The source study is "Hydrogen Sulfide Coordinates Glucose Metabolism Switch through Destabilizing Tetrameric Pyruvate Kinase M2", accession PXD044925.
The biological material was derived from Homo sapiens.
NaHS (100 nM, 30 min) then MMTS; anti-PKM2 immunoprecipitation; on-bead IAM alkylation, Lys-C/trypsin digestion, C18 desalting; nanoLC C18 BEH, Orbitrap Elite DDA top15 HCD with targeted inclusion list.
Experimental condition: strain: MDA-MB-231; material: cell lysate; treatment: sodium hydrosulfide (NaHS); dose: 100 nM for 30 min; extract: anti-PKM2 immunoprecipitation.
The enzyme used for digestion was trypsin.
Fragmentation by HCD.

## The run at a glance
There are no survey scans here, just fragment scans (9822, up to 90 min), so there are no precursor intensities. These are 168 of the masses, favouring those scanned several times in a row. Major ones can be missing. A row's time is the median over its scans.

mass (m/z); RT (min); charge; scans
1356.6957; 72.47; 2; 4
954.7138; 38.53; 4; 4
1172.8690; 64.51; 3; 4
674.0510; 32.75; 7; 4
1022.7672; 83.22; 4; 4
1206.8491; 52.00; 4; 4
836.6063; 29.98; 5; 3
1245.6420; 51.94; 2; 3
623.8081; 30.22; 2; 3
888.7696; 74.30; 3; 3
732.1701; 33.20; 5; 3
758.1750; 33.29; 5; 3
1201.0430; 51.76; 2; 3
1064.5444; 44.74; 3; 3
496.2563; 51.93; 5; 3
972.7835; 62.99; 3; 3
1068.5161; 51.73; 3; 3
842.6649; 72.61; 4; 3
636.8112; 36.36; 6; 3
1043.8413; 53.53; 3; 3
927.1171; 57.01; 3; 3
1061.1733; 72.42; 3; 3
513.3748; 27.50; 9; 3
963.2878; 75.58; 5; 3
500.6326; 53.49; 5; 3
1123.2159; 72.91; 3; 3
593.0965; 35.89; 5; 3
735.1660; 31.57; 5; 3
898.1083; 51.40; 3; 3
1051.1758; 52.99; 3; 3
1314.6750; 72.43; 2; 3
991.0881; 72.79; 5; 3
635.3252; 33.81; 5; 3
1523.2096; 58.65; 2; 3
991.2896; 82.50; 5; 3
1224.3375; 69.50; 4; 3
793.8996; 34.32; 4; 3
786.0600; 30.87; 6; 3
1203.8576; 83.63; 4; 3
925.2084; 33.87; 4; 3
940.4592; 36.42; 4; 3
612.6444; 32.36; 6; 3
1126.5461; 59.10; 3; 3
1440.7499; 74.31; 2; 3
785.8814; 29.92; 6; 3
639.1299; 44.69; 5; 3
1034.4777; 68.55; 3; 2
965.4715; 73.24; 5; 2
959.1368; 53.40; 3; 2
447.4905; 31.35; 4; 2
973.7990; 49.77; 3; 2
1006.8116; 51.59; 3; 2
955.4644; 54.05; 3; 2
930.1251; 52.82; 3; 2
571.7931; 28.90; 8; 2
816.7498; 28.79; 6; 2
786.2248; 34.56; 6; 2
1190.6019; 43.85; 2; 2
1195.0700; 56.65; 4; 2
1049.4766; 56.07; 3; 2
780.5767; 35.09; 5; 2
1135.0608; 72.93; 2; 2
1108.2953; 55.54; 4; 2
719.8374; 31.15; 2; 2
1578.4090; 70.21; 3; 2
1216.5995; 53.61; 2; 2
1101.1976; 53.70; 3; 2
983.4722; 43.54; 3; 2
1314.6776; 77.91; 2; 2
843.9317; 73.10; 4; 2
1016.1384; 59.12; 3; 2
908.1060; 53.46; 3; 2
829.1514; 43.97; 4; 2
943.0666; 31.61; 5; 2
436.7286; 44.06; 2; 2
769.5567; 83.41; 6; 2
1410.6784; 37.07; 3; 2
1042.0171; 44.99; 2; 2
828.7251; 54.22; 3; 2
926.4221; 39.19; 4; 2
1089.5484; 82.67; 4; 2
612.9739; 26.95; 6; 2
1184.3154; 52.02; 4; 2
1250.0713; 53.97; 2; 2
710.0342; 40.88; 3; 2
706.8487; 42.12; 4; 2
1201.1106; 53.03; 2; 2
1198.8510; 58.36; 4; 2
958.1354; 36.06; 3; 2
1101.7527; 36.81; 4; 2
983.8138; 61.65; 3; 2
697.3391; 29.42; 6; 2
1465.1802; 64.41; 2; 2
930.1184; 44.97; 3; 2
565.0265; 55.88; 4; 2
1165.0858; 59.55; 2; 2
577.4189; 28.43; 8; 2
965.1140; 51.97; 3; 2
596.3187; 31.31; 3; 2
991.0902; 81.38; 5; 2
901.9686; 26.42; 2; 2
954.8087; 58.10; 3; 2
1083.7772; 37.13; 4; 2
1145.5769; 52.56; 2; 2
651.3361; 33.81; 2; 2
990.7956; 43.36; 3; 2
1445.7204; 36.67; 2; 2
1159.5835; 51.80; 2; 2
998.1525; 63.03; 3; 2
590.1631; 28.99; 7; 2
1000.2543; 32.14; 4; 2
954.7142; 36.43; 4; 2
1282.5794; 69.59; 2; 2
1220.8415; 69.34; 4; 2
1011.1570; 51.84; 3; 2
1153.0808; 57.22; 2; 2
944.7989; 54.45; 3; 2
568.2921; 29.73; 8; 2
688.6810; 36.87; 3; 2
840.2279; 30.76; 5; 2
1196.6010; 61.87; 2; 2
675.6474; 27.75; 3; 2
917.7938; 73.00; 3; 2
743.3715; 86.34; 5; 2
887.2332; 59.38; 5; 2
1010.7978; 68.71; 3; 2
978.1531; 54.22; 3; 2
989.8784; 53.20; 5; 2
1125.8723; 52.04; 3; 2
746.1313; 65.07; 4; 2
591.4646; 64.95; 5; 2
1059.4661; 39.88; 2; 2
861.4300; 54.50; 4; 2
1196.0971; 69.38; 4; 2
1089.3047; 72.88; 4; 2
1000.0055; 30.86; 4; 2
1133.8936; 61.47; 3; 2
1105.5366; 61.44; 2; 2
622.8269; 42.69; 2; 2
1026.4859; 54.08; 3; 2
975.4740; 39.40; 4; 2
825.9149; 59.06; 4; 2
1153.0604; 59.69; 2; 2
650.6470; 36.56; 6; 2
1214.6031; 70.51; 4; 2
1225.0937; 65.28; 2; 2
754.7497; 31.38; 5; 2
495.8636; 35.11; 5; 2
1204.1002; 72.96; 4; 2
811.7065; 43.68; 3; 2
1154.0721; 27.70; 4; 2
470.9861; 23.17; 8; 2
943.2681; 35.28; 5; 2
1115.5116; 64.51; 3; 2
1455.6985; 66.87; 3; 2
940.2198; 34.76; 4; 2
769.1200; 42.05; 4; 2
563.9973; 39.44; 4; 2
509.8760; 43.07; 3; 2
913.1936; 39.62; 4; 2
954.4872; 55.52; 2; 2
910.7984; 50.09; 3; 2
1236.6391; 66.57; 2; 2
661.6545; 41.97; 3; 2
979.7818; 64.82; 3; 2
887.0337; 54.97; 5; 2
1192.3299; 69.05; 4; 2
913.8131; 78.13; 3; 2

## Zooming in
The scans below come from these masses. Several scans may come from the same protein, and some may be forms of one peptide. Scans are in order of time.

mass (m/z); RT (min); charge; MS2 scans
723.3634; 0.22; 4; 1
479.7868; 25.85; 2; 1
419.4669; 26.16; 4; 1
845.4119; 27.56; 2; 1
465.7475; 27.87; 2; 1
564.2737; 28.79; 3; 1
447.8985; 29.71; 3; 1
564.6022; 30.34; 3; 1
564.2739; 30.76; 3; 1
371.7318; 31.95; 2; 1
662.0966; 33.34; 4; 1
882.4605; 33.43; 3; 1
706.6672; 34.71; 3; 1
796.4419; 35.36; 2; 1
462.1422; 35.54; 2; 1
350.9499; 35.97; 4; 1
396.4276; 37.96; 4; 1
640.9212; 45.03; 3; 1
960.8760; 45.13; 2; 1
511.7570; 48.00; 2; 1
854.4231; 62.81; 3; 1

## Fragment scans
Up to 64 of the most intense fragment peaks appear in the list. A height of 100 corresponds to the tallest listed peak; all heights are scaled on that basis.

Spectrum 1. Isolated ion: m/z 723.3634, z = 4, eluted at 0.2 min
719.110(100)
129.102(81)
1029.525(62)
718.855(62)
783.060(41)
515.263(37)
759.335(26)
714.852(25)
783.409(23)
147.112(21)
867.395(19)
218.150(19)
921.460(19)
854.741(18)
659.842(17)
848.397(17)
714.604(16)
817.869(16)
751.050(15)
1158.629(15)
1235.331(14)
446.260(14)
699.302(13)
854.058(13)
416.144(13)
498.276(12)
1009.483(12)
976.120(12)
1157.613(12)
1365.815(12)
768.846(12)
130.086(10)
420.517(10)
Marked peaks: no assignments
Top hit: unassigned

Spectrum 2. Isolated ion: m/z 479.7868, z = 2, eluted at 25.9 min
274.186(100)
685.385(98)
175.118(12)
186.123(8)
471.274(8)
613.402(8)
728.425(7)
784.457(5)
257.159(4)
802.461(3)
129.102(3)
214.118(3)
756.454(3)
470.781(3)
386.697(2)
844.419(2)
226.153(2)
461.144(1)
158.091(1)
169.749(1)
Marked peaks: no assignments
Top hit: unknown

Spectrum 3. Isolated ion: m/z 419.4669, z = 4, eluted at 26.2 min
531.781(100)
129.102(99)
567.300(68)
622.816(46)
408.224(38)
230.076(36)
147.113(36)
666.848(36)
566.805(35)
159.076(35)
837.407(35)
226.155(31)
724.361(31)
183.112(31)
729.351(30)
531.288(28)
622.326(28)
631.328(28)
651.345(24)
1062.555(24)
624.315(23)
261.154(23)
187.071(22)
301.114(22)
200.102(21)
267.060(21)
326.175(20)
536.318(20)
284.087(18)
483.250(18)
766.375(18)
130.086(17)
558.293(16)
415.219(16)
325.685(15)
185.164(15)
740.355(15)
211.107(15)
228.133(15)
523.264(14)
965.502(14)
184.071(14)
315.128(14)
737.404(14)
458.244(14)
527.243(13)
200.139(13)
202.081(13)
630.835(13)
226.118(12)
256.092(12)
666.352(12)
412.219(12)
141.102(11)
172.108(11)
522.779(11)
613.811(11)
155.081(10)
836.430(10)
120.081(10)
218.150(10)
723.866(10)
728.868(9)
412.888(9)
Marked peaks: 147.113: y1 | 261.154: y2 | 408.224: y3 | 536.318: y4 | 651.345: y5 | 326.175: y5^2+ | 766.375: y6 | 837.407: y7 | 965.502: y8 | 483.250: y8^2+ | 1062.555: y9 | 531.781: y9^2+ | 567.300: y10^2+ | 631.328: y11^2+ | 666.848: y12^2+ | 724.361: y13^2+ | 228.133: b2 | 129.102: y1-18 | 130.086: y1-17 | 522.779: y9-18^2+ | 523.264: y9-17^2+ | 558.293: y10-18^2+ | 622.326: y11-18^2+ | 622.816: y11-17^2+ | 211.107: b2-17 | 200.139: a2 | 159.076: int(DA-28) | 172.108: int(AQ-28) | 187.071: int(DA) | 200.102: int(AQ) | 202.081: int(ND-28) | 226.155: int(PK) | 230.076: int(ND) | 301.114: int(NDA) | 315.128: int(DAQ) | 412.219: int(PKAD) | 527.243: int(PKADN[Deamidated]) | 120.081: imm(F)
Top hit: LNDAQAPKADN[Deamidated]KFNK, 99%

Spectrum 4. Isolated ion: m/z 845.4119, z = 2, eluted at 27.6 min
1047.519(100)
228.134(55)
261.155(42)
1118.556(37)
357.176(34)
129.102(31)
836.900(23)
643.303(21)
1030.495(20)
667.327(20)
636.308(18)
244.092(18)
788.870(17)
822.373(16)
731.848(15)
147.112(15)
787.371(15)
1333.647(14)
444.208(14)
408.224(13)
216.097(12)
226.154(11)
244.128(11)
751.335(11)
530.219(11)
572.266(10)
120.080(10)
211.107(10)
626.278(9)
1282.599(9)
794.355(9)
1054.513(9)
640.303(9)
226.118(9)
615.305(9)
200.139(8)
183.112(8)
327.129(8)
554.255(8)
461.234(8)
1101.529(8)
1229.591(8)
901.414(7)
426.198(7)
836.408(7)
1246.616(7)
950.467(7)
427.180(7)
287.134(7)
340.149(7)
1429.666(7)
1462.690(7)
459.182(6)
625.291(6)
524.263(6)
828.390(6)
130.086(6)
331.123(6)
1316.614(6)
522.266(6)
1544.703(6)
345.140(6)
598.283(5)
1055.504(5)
Marked peaks: 147.112: y1 | 261.155: y2 | 408.224: y3 | 522.266: y4 | 636.308: y5 | 751.335: y6 | 822.373: y7 | 950.467: y8 | 1047.519: y9 | 524.263: y9^2+ | 1118.556: y10 | 1246.616: y11 | 1333.647: y12 | 667.327: y12^2+ | 1462.690: y13 | 731.848: y13^2+ | 788.870: y14^2+ | 228.134: b2 | 357.176: b3 | 444.208: b4 | 572.266: b5 | 643.303: b6 | 1054.513: b10 | 1282.599: b12 | 1429.666: b13 | 129.102: y1-18 | 130.086: y1-17 | 244.128: y2-17 | 1030.495: y9-17 | 1101.529: y10-17 | 1229.591: y11-17 | 1316.614: y12-17 | 211.107: b2-17 | 340.149: b3-17 | 426.198: b4-18 | 427.180: b4-17 | 554.255: b5-18 | 625.291: b6-18 | 626.278: b6-17 | 200.139: a2 | 615.305: a6 | 836.408: precursor-18^2+ | 836.900: precursor-17^2+ | 216.097: int(SQ) | 226.154: int(PK) | 244.092: int(NE) | 287.134: int(SQA) | 327.129: int(ESQ-18) | 331.123: int(NES) | 345.140: int(ESQ) | 459.182: int(NESQ) | 640.303: int(PKADNN) | 120.080: imm(F)
Top hit: LNESQAPKADNNFNK, 99%

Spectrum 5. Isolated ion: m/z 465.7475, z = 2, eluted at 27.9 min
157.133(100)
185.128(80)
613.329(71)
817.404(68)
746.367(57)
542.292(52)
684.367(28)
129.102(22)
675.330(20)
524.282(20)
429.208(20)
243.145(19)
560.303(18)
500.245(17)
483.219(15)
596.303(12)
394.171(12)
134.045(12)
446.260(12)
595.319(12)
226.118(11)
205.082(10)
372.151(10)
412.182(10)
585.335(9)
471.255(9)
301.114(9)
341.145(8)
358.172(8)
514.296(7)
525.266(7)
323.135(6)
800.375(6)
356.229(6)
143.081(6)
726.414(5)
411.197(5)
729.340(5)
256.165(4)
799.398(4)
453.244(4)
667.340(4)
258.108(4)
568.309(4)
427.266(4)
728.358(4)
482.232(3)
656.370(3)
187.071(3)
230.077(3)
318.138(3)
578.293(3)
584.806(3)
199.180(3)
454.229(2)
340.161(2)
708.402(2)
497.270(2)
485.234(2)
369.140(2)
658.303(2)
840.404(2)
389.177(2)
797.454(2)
Marked peaks: 134.045: y1 | 205.082: y2 | 446.260: y4 | 560.303: y5 | 675.330: y6 | 746.367: y7 | 817.404: y8 | 185.128: b2 | 256.165: b3 | 485.234: b5 | 613.329: b6 | 726.414: b7 | 797.454: b8 | 187.071: y2-18 | 542.292: y5-18 | 658.303: y6-17 | 728.358: y7-18 | 729.340: y7-17 | 799.398: y8-18 | 800.375: y8-17 | 595.319: b6-18 | 596.303: b6-17 | 708.402: b7-18 | 157.133: a2 | 585.335: a6 | 143.081: int(AA) | 230.077: int(DN) | 243.145: int(NK) | 258.108: int(AAD) | 301.114: int(ADN) | 356.229: int(NKL) | 358.172: int(DNK) | 372.151: int(AADN) | 427.266: int(NKLA) | 429.208: int(ADNK) | 471.255: int(DNKL)
Top hit: IAADNKLAD, 99%

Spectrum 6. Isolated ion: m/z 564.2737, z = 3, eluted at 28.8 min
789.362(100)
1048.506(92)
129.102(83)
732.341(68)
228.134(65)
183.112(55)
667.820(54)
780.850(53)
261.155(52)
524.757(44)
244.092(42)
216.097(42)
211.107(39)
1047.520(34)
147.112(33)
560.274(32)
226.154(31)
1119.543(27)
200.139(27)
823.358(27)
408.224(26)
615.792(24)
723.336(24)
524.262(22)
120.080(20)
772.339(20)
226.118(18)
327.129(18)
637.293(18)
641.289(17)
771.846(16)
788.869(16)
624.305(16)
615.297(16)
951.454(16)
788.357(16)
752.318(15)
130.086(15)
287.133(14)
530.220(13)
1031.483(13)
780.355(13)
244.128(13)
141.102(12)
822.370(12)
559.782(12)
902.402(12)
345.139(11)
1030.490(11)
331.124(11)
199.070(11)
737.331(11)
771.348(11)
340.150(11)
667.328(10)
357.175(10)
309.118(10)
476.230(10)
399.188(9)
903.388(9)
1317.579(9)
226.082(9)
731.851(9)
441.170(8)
Compared with scan 4, the neutral mass is about 0.99 Da heavier. The peaks in common include scan 4's b2, b3, y1, y2 and y3. Moved by the same mass: that scan's y5 to 637.293, y6 to 752.318, y7 to 823.358, y8 to 951.454, y9 to 1048.506.
Marked peaks: 147.112: y1 | 261.155: y2 | 408.224: y3 | 637.293: y5 | 752.318: y6 | 823.358: y7 | 951.454: y8 | 476.230: y8^2+ | 1048.506: y9 | 524.757: y9^2+ | 1119.543: y10 | 560.274: y10^2+ | 624.305: y11^2+ | 667.820: y12^2+ | 732.341: y13^2+ | 789.362: y14^2+ | 228.134: b2 | 357.175: b3 | 129.102: y1-18 | 130.086: y1-17 | 244.128: y2-17 | 1030.490: y9-18 | 1031.483: y9-17 | 615.297: y11-18^2+ | 615.792: y11-17^2+ | 780.355: y14-18^2+ | 780.850: y14-17^2+ | 211.107: b2-17 | 340.150: b3-17 | 723.336: b7-17 | 200.139: a2 | 216.097: int(SQ) | 226.082: int(NE-18) | 226.154: int(PK) | 244.092: int(NE) | 287.133: int(SQA) | 327.129: int(ESQ-18) | 331.124: int(NES) | 345.139: int(ESQ) | 641.289: int(PKADNN[Deamidated]) | 120.080: imm(F)
Top hit: LNESQAPKADNN[Deamidated]FNK, 50% or LNESQAPKADN[Deamidated]NFNK, 45%
Localization is not certain.

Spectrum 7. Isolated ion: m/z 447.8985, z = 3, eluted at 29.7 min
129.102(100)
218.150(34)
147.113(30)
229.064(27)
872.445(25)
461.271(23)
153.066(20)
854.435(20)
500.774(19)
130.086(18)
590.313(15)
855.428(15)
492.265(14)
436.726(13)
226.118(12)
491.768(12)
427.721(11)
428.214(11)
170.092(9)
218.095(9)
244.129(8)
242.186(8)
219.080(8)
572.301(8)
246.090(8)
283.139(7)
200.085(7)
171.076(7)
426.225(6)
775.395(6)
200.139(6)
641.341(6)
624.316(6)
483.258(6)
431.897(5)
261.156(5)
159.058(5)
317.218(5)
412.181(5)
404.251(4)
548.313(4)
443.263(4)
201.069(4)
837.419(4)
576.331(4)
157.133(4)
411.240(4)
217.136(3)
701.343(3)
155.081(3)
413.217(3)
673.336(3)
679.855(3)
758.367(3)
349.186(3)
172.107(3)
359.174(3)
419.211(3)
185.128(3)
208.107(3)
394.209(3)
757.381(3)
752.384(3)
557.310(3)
Marked peaks: no assignments
Top hit: none found

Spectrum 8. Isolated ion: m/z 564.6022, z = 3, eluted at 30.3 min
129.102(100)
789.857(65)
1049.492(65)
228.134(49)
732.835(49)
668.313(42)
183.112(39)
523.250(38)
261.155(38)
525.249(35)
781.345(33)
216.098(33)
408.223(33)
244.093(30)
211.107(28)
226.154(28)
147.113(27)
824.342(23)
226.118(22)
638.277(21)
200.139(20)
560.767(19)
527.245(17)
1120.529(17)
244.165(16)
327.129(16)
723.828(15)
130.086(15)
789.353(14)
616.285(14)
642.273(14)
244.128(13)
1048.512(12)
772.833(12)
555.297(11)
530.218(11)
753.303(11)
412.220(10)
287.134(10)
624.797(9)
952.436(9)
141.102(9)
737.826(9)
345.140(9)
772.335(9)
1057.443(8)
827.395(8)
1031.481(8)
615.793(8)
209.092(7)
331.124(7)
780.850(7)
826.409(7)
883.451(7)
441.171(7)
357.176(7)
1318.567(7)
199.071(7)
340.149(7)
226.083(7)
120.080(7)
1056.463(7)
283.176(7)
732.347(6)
Against scan 4, the neutral mass is about 1.98 Da heavier. Shared peaks include that scan's b2, b3, y1, y2 and y3. Shifted by that mass: scan 4's y5 to 638.277, y6 to 753.303, y7 to 824.342, y8 to 952.436, y9 to 1049.492.
Marked peaks: 147.113: y1 | 261.155: y2 | 408.223: y3 | 523.250: y4 | 638.277: y5 | 753.303: y6 | 824.342: y7 | 952.436: y8 | 1049.492: y9 | 525.249: y9^2+ | 1120.529: y10 | 560.767: y10^2+ | 624.797: y11^2+ | 668.313: y12^2+ | 732.835: y13^2+ | 789.857: y14^2+ | 228.134: b2 | 357.176: b3 | 129.102: y1-18 | 130.086: y1-17 | 244.128: y2-17 | 1031.481: y9-18 | 615.793: y11-18^2+ | 616.285: y11-17^2+ | 723.828: y13-18^2+ | 780.850: y14-18^2+ | 781.345: y14-17^2+ | 211.107: b2-17 | 340.149: b3-17 | 200.139: a2 | 216.098: int(SQ) | 226.083: int(NE-18) | 226.154: int(PK) | 244.093: int(NE) | 287.134: int(SQA) | 327.129: int(ESQ-18) | 331.124: int(NES) | 345.140: int(ESQ) | 412.220: int(PKAD) | 527.245: int(PKADN[Deamidated]) | 642.273: int(PKADN[Deamidated]N[Deamidated]) | 120.080: imm(F)
Top hit: LNESQAPKADN[Deamidated]N[Deamidated]FNK, 99%

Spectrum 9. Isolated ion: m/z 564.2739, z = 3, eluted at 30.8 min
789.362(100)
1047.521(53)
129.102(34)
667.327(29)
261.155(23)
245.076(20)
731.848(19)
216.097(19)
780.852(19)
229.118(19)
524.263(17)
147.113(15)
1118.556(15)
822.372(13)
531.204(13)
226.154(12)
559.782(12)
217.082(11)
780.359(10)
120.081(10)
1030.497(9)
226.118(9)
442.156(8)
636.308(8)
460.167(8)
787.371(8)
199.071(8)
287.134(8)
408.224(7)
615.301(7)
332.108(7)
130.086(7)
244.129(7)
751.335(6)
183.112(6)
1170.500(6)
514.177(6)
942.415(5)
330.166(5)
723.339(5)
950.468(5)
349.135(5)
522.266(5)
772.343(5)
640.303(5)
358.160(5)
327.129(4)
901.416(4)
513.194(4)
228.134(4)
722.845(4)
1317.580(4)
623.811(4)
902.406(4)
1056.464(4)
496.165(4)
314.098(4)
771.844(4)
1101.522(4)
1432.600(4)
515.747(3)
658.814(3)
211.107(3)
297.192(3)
Relative to scan 8, this peptide measures about 0.98 Da lighter. Recurring here: that scan's y1, y2 and y3. Moved by the same mass, divided by the ion's charge: that scan's y4 to 522.266, y14^2+ to 789.362.
Marked peaks: 147.113: y1 | 261.155: y2 | 408.224: y3 | 522.266: y4 | 636.308: y5 | 751.335: y6 | 822.372: y7 | 950.468: y8 | 1047.521: y9 | 524.263: y9^2+ | 1118.556: y10 | 559.782: y10^2+ | 623.811: y11^2+ | 667.327: y12^2+ | 731.848: y13^2+ | 789.362: y14^2+ | 229.118: b2 | 358.160: b3 | 129.102: y1-18 | 130.086: y1-17 | 244.129: y2-17 | 1030.497: y9-17 | 515.747: y9-17^2+ | 1101.522: y10-17 | 615.301: y11-17^2+ | 658.814: y12-17^2+ | 722.845: y13-18^2+ | 780.359: y14-18^2+ | 780.852: y14-17^2+ | 211.107: b2-18 | 330.166: a3 | 199.071: int(ES-18) | 216.097: int(SQ) | 217.082: int(ES) | 226.154: int(PK) | 245.076: int(N[Deamidated]E) | 287.134: int(SQA) | 297.192: int(APK) | 314.098: int(N[Deamidated]ES-18) | 332.108: int(N[Deamidated]ES) | 460.167: int(N[Deamidated]ESQ) | 640.303: int(PKADNN) | 120.081: imm(F)
Top hit: LN[Deamidated]ESQAPKADNNFNK, 99%

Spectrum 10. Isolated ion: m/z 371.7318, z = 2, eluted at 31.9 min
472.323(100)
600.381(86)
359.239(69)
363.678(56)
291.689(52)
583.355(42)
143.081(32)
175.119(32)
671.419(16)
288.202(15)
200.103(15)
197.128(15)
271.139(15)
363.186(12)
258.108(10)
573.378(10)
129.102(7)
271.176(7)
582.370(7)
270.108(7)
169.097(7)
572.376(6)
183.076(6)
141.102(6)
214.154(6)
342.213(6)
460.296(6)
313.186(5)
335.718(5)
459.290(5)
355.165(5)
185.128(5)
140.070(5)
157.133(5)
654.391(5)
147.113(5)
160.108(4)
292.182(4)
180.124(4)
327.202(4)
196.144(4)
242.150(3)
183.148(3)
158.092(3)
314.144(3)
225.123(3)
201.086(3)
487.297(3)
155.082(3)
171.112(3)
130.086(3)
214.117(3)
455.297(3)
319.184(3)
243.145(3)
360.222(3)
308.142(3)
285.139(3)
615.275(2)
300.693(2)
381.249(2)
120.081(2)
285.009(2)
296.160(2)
Marked peaks: 175.119: y1 | 288.202: y2 | 359.239: y3 | 472.323: y4 | 600.381: y5 | 300.693: y5^2+ | 671.419: y6 | 143.081: b2 | 271.139: b3 | 158.092: y1-17 | 271.176: y2-17 | 342.213: y3-17 | 455.297: y4-17 | 583.355: y5-17 | 292.182: y5-17^2+ | 654.391: y6-17 | 243.145: a3 | 157.133: int(LA-28) | 185.128: int(LA) | 200.103: int(AQ) | 214.154: int(QL-28) | 242.150: int(QL) | 313.186: int(AQL)
Top hit: AAQLAIR, 95%

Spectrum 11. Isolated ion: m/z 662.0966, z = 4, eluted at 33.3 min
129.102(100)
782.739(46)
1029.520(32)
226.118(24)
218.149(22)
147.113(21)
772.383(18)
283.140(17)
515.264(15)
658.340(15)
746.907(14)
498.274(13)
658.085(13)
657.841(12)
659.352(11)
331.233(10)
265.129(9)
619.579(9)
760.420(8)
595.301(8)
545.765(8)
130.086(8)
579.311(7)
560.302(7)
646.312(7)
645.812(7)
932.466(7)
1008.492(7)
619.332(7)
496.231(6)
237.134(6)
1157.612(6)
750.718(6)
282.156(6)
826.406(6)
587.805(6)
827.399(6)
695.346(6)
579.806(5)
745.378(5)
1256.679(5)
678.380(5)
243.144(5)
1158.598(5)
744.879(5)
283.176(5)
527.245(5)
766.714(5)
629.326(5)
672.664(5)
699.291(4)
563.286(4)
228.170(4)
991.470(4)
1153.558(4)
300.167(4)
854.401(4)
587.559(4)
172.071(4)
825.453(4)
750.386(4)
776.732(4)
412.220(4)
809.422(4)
Marked peaks: 147.113: y1 | 218.149: y2 | 331.233: y3 | 560.302: y5 | 760.420: y7 | 932.466: y9 | 1029.520: y10 | 515.264: y10^2+ | 1157.612: y11 | 579.311: y11^2+ | 1256.679: y12 | 678.380: y13^2+ | 746.907: y14^2+ | 498.274: y14^3+ | 750.386: y22^3+ | 782.739: y23^3+ | 619.332: y24^4+ | 172.071: b2 | 300.167: b3 | 826.406: b8 | 1153.558: b12 | 645.812: b13^2+ | 695.346: b14^2+ | 744.879: b15^2+ | 629.326: b19^3+ | 772.383: b23^3+ | 129.102: y1-18 | 130.086: y1-17 | 282.156: b3-18 | 283.140: b3-17 | 657.841: precursor-17^4+ | 228.170: int(VK) | 237.134: int(VH) | 243.144: int(NK) | 283.176: int(KPG) | 412.220: int(PGKE) | 527.245: int(PGKED) | 619.579: y24^4+ isotope | 646.312: b13^2+ isotope | 745.378: b15^2+ isotope | 750.718: y22^3+ isotope
Top hit: GNKPGKEDGNGVHVVKPGDTVNDIAK, 99%

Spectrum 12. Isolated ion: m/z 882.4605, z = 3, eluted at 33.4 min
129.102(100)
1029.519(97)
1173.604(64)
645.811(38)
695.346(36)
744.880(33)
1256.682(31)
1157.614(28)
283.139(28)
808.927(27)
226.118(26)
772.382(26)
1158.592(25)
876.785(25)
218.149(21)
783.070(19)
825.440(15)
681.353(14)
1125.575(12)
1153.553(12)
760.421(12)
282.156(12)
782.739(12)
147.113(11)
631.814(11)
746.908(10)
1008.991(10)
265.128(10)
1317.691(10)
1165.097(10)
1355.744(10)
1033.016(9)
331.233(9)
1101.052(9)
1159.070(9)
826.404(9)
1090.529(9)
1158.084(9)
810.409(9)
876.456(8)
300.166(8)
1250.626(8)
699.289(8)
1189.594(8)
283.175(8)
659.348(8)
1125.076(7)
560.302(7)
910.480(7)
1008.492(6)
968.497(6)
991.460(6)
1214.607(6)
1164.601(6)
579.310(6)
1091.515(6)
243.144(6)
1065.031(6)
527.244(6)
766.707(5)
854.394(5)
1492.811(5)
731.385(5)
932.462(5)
The same neutral mass as scan 11, at another charge and at about the same time. The peaks in common include that scan's y7, y9, y10, y11, y11^2+, y12, y14^2+ and y23^3+.
Marked peaks: 147.113: y1 | 218.149: y2 | 331.233: y3 | 560.302: y5 | 760.421: y7 | 932.462: y9 | 1029.519: y10 | 1157.614: y11 | 579.310: y11^2+ | 1256.682: y12 | 1355.744: y13 | 1492.811: y14 | 746.908: y14^2+ | 910.480: y18^2+ | 1125.076: y22^2+ | 1173.604: y23^2+ | 782.739: y23^3+ | 825.440: y24^3+ | 300.166: b3 | 826.404: b8 | 1153.553: b12 | 645.811: b13^2+ | 695.346: b14^2+ | 744.880: b15^2+ | 808.927: b16^2+ | 1214.607: b24^2+ | 129.102: y1-18 | 1164.601: y23-18^2+ | 1165.097: y23-17^2+ | 282.156: b3-18 | 283.139: b3-17 | 876.456: precursor-18^3+ | 876.785: precursor-17^3+ | 243.144: int(NK) | 283.175: int(KPG) | 527.244: int(PGKED) | 783.070: y23^3+ isotope | 1125.575: y22^2+ isotope
Top hit: GNKPGKEDGNGVHVVKPGDTVNDIAK, 99%

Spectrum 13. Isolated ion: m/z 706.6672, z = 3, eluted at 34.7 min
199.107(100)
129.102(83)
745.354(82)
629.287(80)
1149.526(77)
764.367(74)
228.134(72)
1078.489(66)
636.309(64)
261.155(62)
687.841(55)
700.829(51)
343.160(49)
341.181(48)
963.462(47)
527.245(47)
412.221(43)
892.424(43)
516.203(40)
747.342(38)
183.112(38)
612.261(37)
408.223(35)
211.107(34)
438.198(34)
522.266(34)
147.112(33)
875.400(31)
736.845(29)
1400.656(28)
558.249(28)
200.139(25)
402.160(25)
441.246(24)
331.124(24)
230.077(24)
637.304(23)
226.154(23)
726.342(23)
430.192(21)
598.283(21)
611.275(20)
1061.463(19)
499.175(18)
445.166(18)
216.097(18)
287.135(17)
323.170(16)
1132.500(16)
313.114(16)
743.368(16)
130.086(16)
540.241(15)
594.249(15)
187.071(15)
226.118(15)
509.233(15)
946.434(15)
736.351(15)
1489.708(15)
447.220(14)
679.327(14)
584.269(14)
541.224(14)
Marked peaks: no assignments
Top hit: not identified

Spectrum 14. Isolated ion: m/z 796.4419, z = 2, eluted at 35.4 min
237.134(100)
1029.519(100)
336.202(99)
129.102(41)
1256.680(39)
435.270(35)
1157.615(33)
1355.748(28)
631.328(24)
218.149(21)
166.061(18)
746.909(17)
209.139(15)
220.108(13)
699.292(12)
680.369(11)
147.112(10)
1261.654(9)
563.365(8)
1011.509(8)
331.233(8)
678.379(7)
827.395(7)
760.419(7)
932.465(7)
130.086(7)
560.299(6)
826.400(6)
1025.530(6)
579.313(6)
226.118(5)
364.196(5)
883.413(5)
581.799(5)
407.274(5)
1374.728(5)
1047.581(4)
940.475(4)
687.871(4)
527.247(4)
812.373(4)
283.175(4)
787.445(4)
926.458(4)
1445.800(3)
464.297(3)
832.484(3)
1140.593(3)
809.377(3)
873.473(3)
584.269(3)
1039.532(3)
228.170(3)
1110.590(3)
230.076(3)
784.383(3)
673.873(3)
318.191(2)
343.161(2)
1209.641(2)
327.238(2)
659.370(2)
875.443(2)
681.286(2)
Against scan 11, the neutral mass is about 1053.49 Da lighter. Recurring here: that scan's y7, y9, y10, y11, y11^2+, y12, y13^2+ and y14^2+.
Marked peaks: 147.112: y1 | 218.149: y2 | 331.233: y3 | 560.299: y5 | 659.370: y6 | 760.419: y7 | 875.443: y8 | 932.465: y9 | 1029.519: y10 | 1157.615: y11 | 579.313: y11^2+ | 1256.680: y12 | 1355.748: y13 | 678.379: y13^2+ | 746.909: y14^2+ | 237.134: b2 | 336.202: b3 | 435.270: b4 | 563.365: b5 | 1261.654: b12 | 631.328: b12^2+ | 1374.728: b13 | 687.871: b13^2+ | 129.102: y1-18 | 130.086: y1-17 | 1011.509: y10-18 | 1140.593: y11-17 | 318.191: b3-18 | 209.139: a2 | 407.274: a4 | 228.170: int(VK) | 230.076: int(ND) | 283.175: int(KPG) | 327.238: int(VVK) | 343.161: int(NDI) | 464.297: int(HVVK) | 584.269: int(PGDTVN)
Top hit: VHVVKPGDTVNDIAK, 99%

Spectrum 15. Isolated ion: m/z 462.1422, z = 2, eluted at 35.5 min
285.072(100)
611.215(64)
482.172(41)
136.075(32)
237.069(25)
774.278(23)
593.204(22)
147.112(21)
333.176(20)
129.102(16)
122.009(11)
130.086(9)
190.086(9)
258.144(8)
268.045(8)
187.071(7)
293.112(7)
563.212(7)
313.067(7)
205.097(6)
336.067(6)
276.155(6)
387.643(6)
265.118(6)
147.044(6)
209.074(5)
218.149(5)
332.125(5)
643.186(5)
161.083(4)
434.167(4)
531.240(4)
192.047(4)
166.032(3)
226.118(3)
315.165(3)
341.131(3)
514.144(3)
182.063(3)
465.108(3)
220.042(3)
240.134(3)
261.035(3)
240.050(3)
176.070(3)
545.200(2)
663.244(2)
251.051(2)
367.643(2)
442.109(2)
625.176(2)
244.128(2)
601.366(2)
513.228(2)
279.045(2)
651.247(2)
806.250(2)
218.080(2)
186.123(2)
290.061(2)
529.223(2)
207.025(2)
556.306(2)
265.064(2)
Marked peaks: 147.112: y1 | 276.155: y2 | 333.176: y3 | 482.172: y4 | 611.215: y5 | 774.278: y6 | 387.643: y6^2+ | 313.067: b2 | 442.109: b3 | 129.102: y1-18 | 130.086: y1-17 | 258.144: y2-18 | 315.165: y3-18 | 593.204: y5-18 | 122.009: a1 | 285.072: a2 | 187.071: int(GE) | 207.025: int(C[Methylthio]G) | 251.051: int(EC[Methylthio]-28) | 261.035: int(EC[Methylthio]-18) | 265.118: int(YE-28) | 279.045: int(EC[Methylthio]) | 293.112: int(YE) | 336.067: int(EC[Methylthio]G) | 465.108: int(EC[Methylthio]GE) | 136.075: imm(Y)
Top hit: C[Methylthio]YEC[Methylthio]GEK, 99%

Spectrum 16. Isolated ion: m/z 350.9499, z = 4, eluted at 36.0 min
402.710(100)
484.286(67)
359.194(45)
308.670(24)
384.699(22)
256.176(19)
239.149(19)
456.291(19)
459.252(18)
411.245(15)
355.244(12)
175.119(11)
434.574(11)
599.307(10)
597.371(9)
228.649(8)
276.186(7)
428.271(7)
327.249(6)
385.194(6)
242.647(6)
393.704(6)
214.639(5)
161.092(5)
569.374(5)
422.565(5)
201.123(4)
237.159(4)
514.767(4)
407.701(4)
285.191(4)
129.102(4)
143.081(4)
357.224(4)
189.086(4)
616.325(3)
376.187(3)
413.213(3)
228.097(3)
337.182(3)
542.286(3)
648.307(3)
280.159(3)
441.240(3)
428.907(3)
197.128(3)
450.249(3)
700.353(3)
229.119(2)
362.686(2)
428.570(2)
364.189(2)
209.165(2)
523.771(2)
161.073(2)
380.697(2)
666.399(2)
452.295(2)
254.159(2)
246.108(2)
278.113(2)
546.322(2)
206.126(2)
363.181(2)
Marked peaks: 175.119: y1 | 428.271: y3 | 214.639: y3^2+ | 280.159: y4^2+ | 308.670: y5^2+ | 359.194: y6^2+ | 402.710: y7^2+ | 459.252: y8^2+ | 523.771: y9^2+ | 434.574: y11^3+ | 256.176: b2 | 355.244: b3 | 484.286: b4 | 242.647: b4^2+ | 597.371: b5 | 411.245: y3-17 | 206.126: y3-17^2+ | 542.286: y4-17 | 599.307: y5-17 | 700.353: y6-17 | 393.704: y7-18^2+ | 450.249: y8-18^2+ | 514.767: y9-18^2+ | 239.149: b2-17 | 327.249: a3 | 456.291: a4 | 569.374: a5 | 161.092: int(ST-28) | 189.086: int(ST) | 201.123: int(LS) | 228.097: int(STG-18) | 229.119: int(VE) | 246.108: int(STG) | 254.159: int(PR)
Top hit: VRVELSTGMPRR, 99%

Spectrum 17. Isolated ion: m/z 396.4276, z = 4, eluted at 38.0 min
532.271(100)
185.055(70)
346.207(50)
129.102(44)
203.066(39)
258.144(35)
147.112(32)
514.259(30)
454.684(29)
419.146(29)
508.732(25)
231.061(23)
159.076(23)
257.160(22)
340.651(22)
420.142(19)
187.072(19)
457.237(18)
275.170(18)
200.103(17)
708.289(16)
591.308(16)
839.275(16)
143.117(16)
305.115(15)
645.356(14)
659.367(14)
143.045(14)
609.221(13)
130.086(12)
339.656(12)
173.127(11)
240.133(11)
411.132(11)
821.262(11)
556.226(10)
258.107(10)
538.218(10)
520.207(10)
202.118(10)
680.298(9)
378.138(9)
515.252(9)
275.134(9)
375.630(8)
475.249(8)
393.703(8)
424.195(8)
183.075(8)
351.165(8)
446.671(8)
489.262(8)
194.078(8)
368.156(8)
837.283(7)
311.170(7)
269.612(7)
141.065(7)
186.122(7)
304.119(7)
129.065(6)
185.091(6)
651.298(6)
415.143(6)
Marked peaks: no assignments
Top hit: none found

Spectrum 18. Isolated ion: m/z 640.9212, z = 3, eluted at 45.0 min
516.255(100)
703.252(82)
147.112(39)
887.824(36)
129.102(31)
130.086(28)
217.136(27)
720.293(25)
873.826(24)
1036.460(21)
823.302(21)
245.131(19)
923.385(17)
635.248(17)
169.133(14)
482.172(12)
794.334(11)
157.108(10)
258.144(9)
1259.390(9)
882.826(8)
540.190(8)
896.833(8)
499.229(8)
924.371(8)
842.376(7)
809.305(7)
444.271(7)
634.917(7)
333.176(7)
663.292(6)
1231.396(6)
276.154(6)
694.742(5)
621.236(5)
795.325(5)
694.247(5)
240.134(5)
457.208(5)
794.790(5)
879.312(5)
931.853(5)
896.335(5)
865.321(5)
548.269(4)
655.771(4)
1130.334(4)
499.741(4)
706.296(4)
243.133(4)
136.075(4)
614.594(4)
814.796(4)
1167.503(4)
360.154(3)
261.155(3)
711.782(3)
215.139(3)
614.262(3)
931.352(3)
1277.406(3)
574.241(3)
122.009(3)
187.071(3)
Relative to scan 15, the neutral mass is about 997.47 Da heavier. Recurring here: that scan's y1, y2, y3 and y4.
Marked peaks: 147.112: y1 | 276.154: y2 | 333.176: y3 | 482.172: y4 | 540.190: y8^2+ | 703.252: y11^2+ | 882.826: y14^2+ | 516.255: b4 | 842.376: b7 | 499.741: b8^2+ | 574.241: b9^2+ | 655.771: b10^2+ | 720.293: b11^2+ | 794.790: b12^2+ | 823.302: b13^2+ | 887.824: b14^2+ | 129.102: y1-18 | 130.086: y1-17 | 258.144: y2-18 | 694.247: y11-18^2+ | 694.742: y11-17^2+ | 873.826: y14-18^2+ | 499.229: b4-17 | 711.782: b11-17^2+ | 814.796: b13-17^2+ | 879.312: b14-17^2+ | 634.917: precursor-18^3+ | 635.248: precursor-17^3+ | 187.071: int(GE) | 360.154: int(PFD) | 457.208: int(PFDP) | 136.075: imm(Y)
Top hit: RPFDPNDRC[Methylthio]YEC[Methylthio]GEK, 99%
Another precursor seems to contribute: LMIEMDGTENK, 2+, precursor 640.80. Ions: 245.131: b2 | 261.155: y2 | 548.269: y5 | 663.292: y6 | 794.334: y7 | 1036.460: y9 | 1167.503: y10

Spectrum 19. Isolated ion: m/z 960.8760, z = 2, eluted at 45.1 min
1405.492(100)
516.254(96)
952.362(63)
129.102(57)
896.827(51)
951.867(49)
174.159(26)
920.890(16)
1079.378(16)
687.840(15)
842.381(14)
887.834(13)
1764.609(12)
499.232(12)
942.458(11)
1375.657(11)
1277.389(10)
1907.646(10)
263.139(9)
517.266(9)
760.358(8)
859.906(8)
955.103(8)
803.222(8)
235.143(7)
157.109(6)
Same neutral mass as scan 18, at another charge and at about the same time. The peaks in common include that scan's b4, b7 and b14^2+.
Marked peaks: 1079.378: y8 | 1405.492: y11 | 516.254: b4 | 842.381: b7 | 887.834: b14^2+ | 129.102: y1-18 | 499.232: b4-17 | 951.867: precursor-18^2+ | 952.362: precursor-17^2+
Top hit: RPFDPNDRC[Methylthio]YEC[Methylthio]GEK, 60%

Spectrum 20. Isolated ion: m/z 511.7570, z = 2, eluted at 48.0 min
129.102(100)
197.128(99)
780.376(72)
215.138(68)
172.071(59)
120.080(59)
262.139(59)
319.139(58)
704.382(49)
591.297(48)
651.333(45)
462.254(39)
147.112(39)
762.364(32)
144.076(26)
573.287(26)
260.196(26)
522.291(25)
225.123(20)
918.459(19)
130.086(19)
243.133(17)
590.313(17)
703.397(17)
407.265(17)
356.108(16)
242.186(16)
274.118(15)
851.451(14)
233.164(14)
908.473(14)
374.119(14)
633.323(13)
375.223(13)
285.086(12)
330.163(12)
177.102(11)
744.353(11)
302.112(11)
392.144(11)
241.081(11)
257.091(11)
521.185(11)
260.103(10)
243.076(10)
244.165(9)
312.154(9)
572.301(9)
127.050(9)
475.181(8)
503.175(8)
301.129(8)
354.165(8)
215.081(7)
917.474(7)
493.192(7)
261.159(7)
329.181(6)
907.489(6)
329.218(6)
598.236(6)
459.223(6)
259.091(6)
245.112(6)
Marked peaks: 147.112: y1 | 260.196: y2 | 407.265: y3 | 522.291: y4 | 651.333: y5 | 780.376: y6 | 243.133: b2 | 129.102: y1-18 | 130.086: y1-17 | 242.186: y2-18 | 633.323: y5-18 | 762.364: y6-18 | 225.123: b2-18 | 354.165: b3-18 | 598.236: b5-18 | 215.138: a2 | 356.108: int(EED-18) | 374.119: int(EED) | 392.144: int(EDF) | 521.185: int(EEDF) | 120.080: imm(F)
Top hit: ELEEDFIK, 98%

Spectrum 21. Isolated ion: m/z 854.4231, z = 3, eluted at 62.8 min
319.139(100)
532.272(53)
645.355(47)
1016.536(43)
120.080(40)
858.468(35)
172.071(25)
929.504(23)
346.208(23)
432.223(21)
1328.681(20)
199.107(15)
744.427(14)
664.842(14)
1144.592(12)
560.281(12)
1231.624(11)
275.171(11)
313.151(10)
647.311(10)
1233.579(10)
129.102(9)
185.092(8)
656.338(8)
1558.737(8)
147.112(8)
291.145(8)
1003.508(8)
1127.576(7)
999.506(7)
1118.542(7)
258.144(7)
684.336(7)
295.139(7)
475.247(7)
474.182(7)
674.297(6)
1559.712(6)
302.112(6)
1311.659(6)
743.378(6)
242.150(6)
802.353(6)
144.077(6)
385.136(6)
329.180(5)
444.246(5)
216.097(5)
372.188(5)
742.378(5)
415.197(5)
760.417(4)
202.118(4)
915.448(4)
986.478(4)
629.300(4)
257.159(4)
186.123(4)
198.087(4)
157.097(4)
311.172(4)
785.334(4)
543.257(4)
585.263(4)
Marked peaks: no assignments
Top hit: none found

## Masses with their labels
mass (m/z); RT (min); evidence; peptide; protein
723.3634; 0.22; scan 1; unassigned; -
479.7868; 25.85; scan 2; unassigned; -
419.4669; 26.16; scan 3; LNDAQAPKADN[Deamidated]KFNK; -
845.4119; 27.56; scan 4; LNESQAPKADNNFNK; -
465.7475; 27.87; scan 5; IAADNKLAD; -
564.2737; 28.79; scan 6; LNESQAPKADNN[Deamidated]FNK (site uncertain); -
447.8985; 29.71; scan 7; unassigned; -
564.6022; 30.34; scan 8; LNESQAPKADN[Deamidated]N[Deamidated]FNK; -
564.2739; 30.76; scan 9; LN[Deamidated]ESQAPKADNNFNK; -
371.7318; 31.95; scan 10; AAQLAIR; RPL32
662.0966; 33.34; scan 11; GNKPGKEDGNGVHVVKPGDTVNDIAK; -
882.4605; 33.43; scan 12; GNKPGKEDGNGVHVVKPGDTVNDIAK; -
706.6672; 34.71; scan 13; unassigned; -
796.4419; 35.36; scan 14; VHVVKPGDTVNDIAK; -
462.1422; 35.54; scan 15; C[Methylthio]YEC[Methylthio]GEK; SRSF7
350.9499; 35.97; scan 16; VRVELSTGMPRR; SRSF7
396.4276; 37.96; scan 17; unassigned; -
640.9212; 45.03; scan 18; RPFDPNDRC[Methylthio]YEC[Methylthio]GEK; SRSF7
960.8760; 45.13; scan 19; RPFDPNDRC[Methylthio]YEC[Methylthio]GEK (uncertain); SRSF7, if the peptide is right
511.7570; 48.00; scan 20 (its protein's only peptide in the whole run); ELEEDFIK; COTL1 (rests on one peptide)
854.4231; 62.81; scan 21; unassigned; -

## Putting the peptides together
- Scans 15, 16 and 18: 3 peptides of Serine/arginine-rich splicing factor 7 (SRSF7, Q16629). These scans cover residues 77-88 and 98-112 of its 238 residues. Scan 19 may belong here too.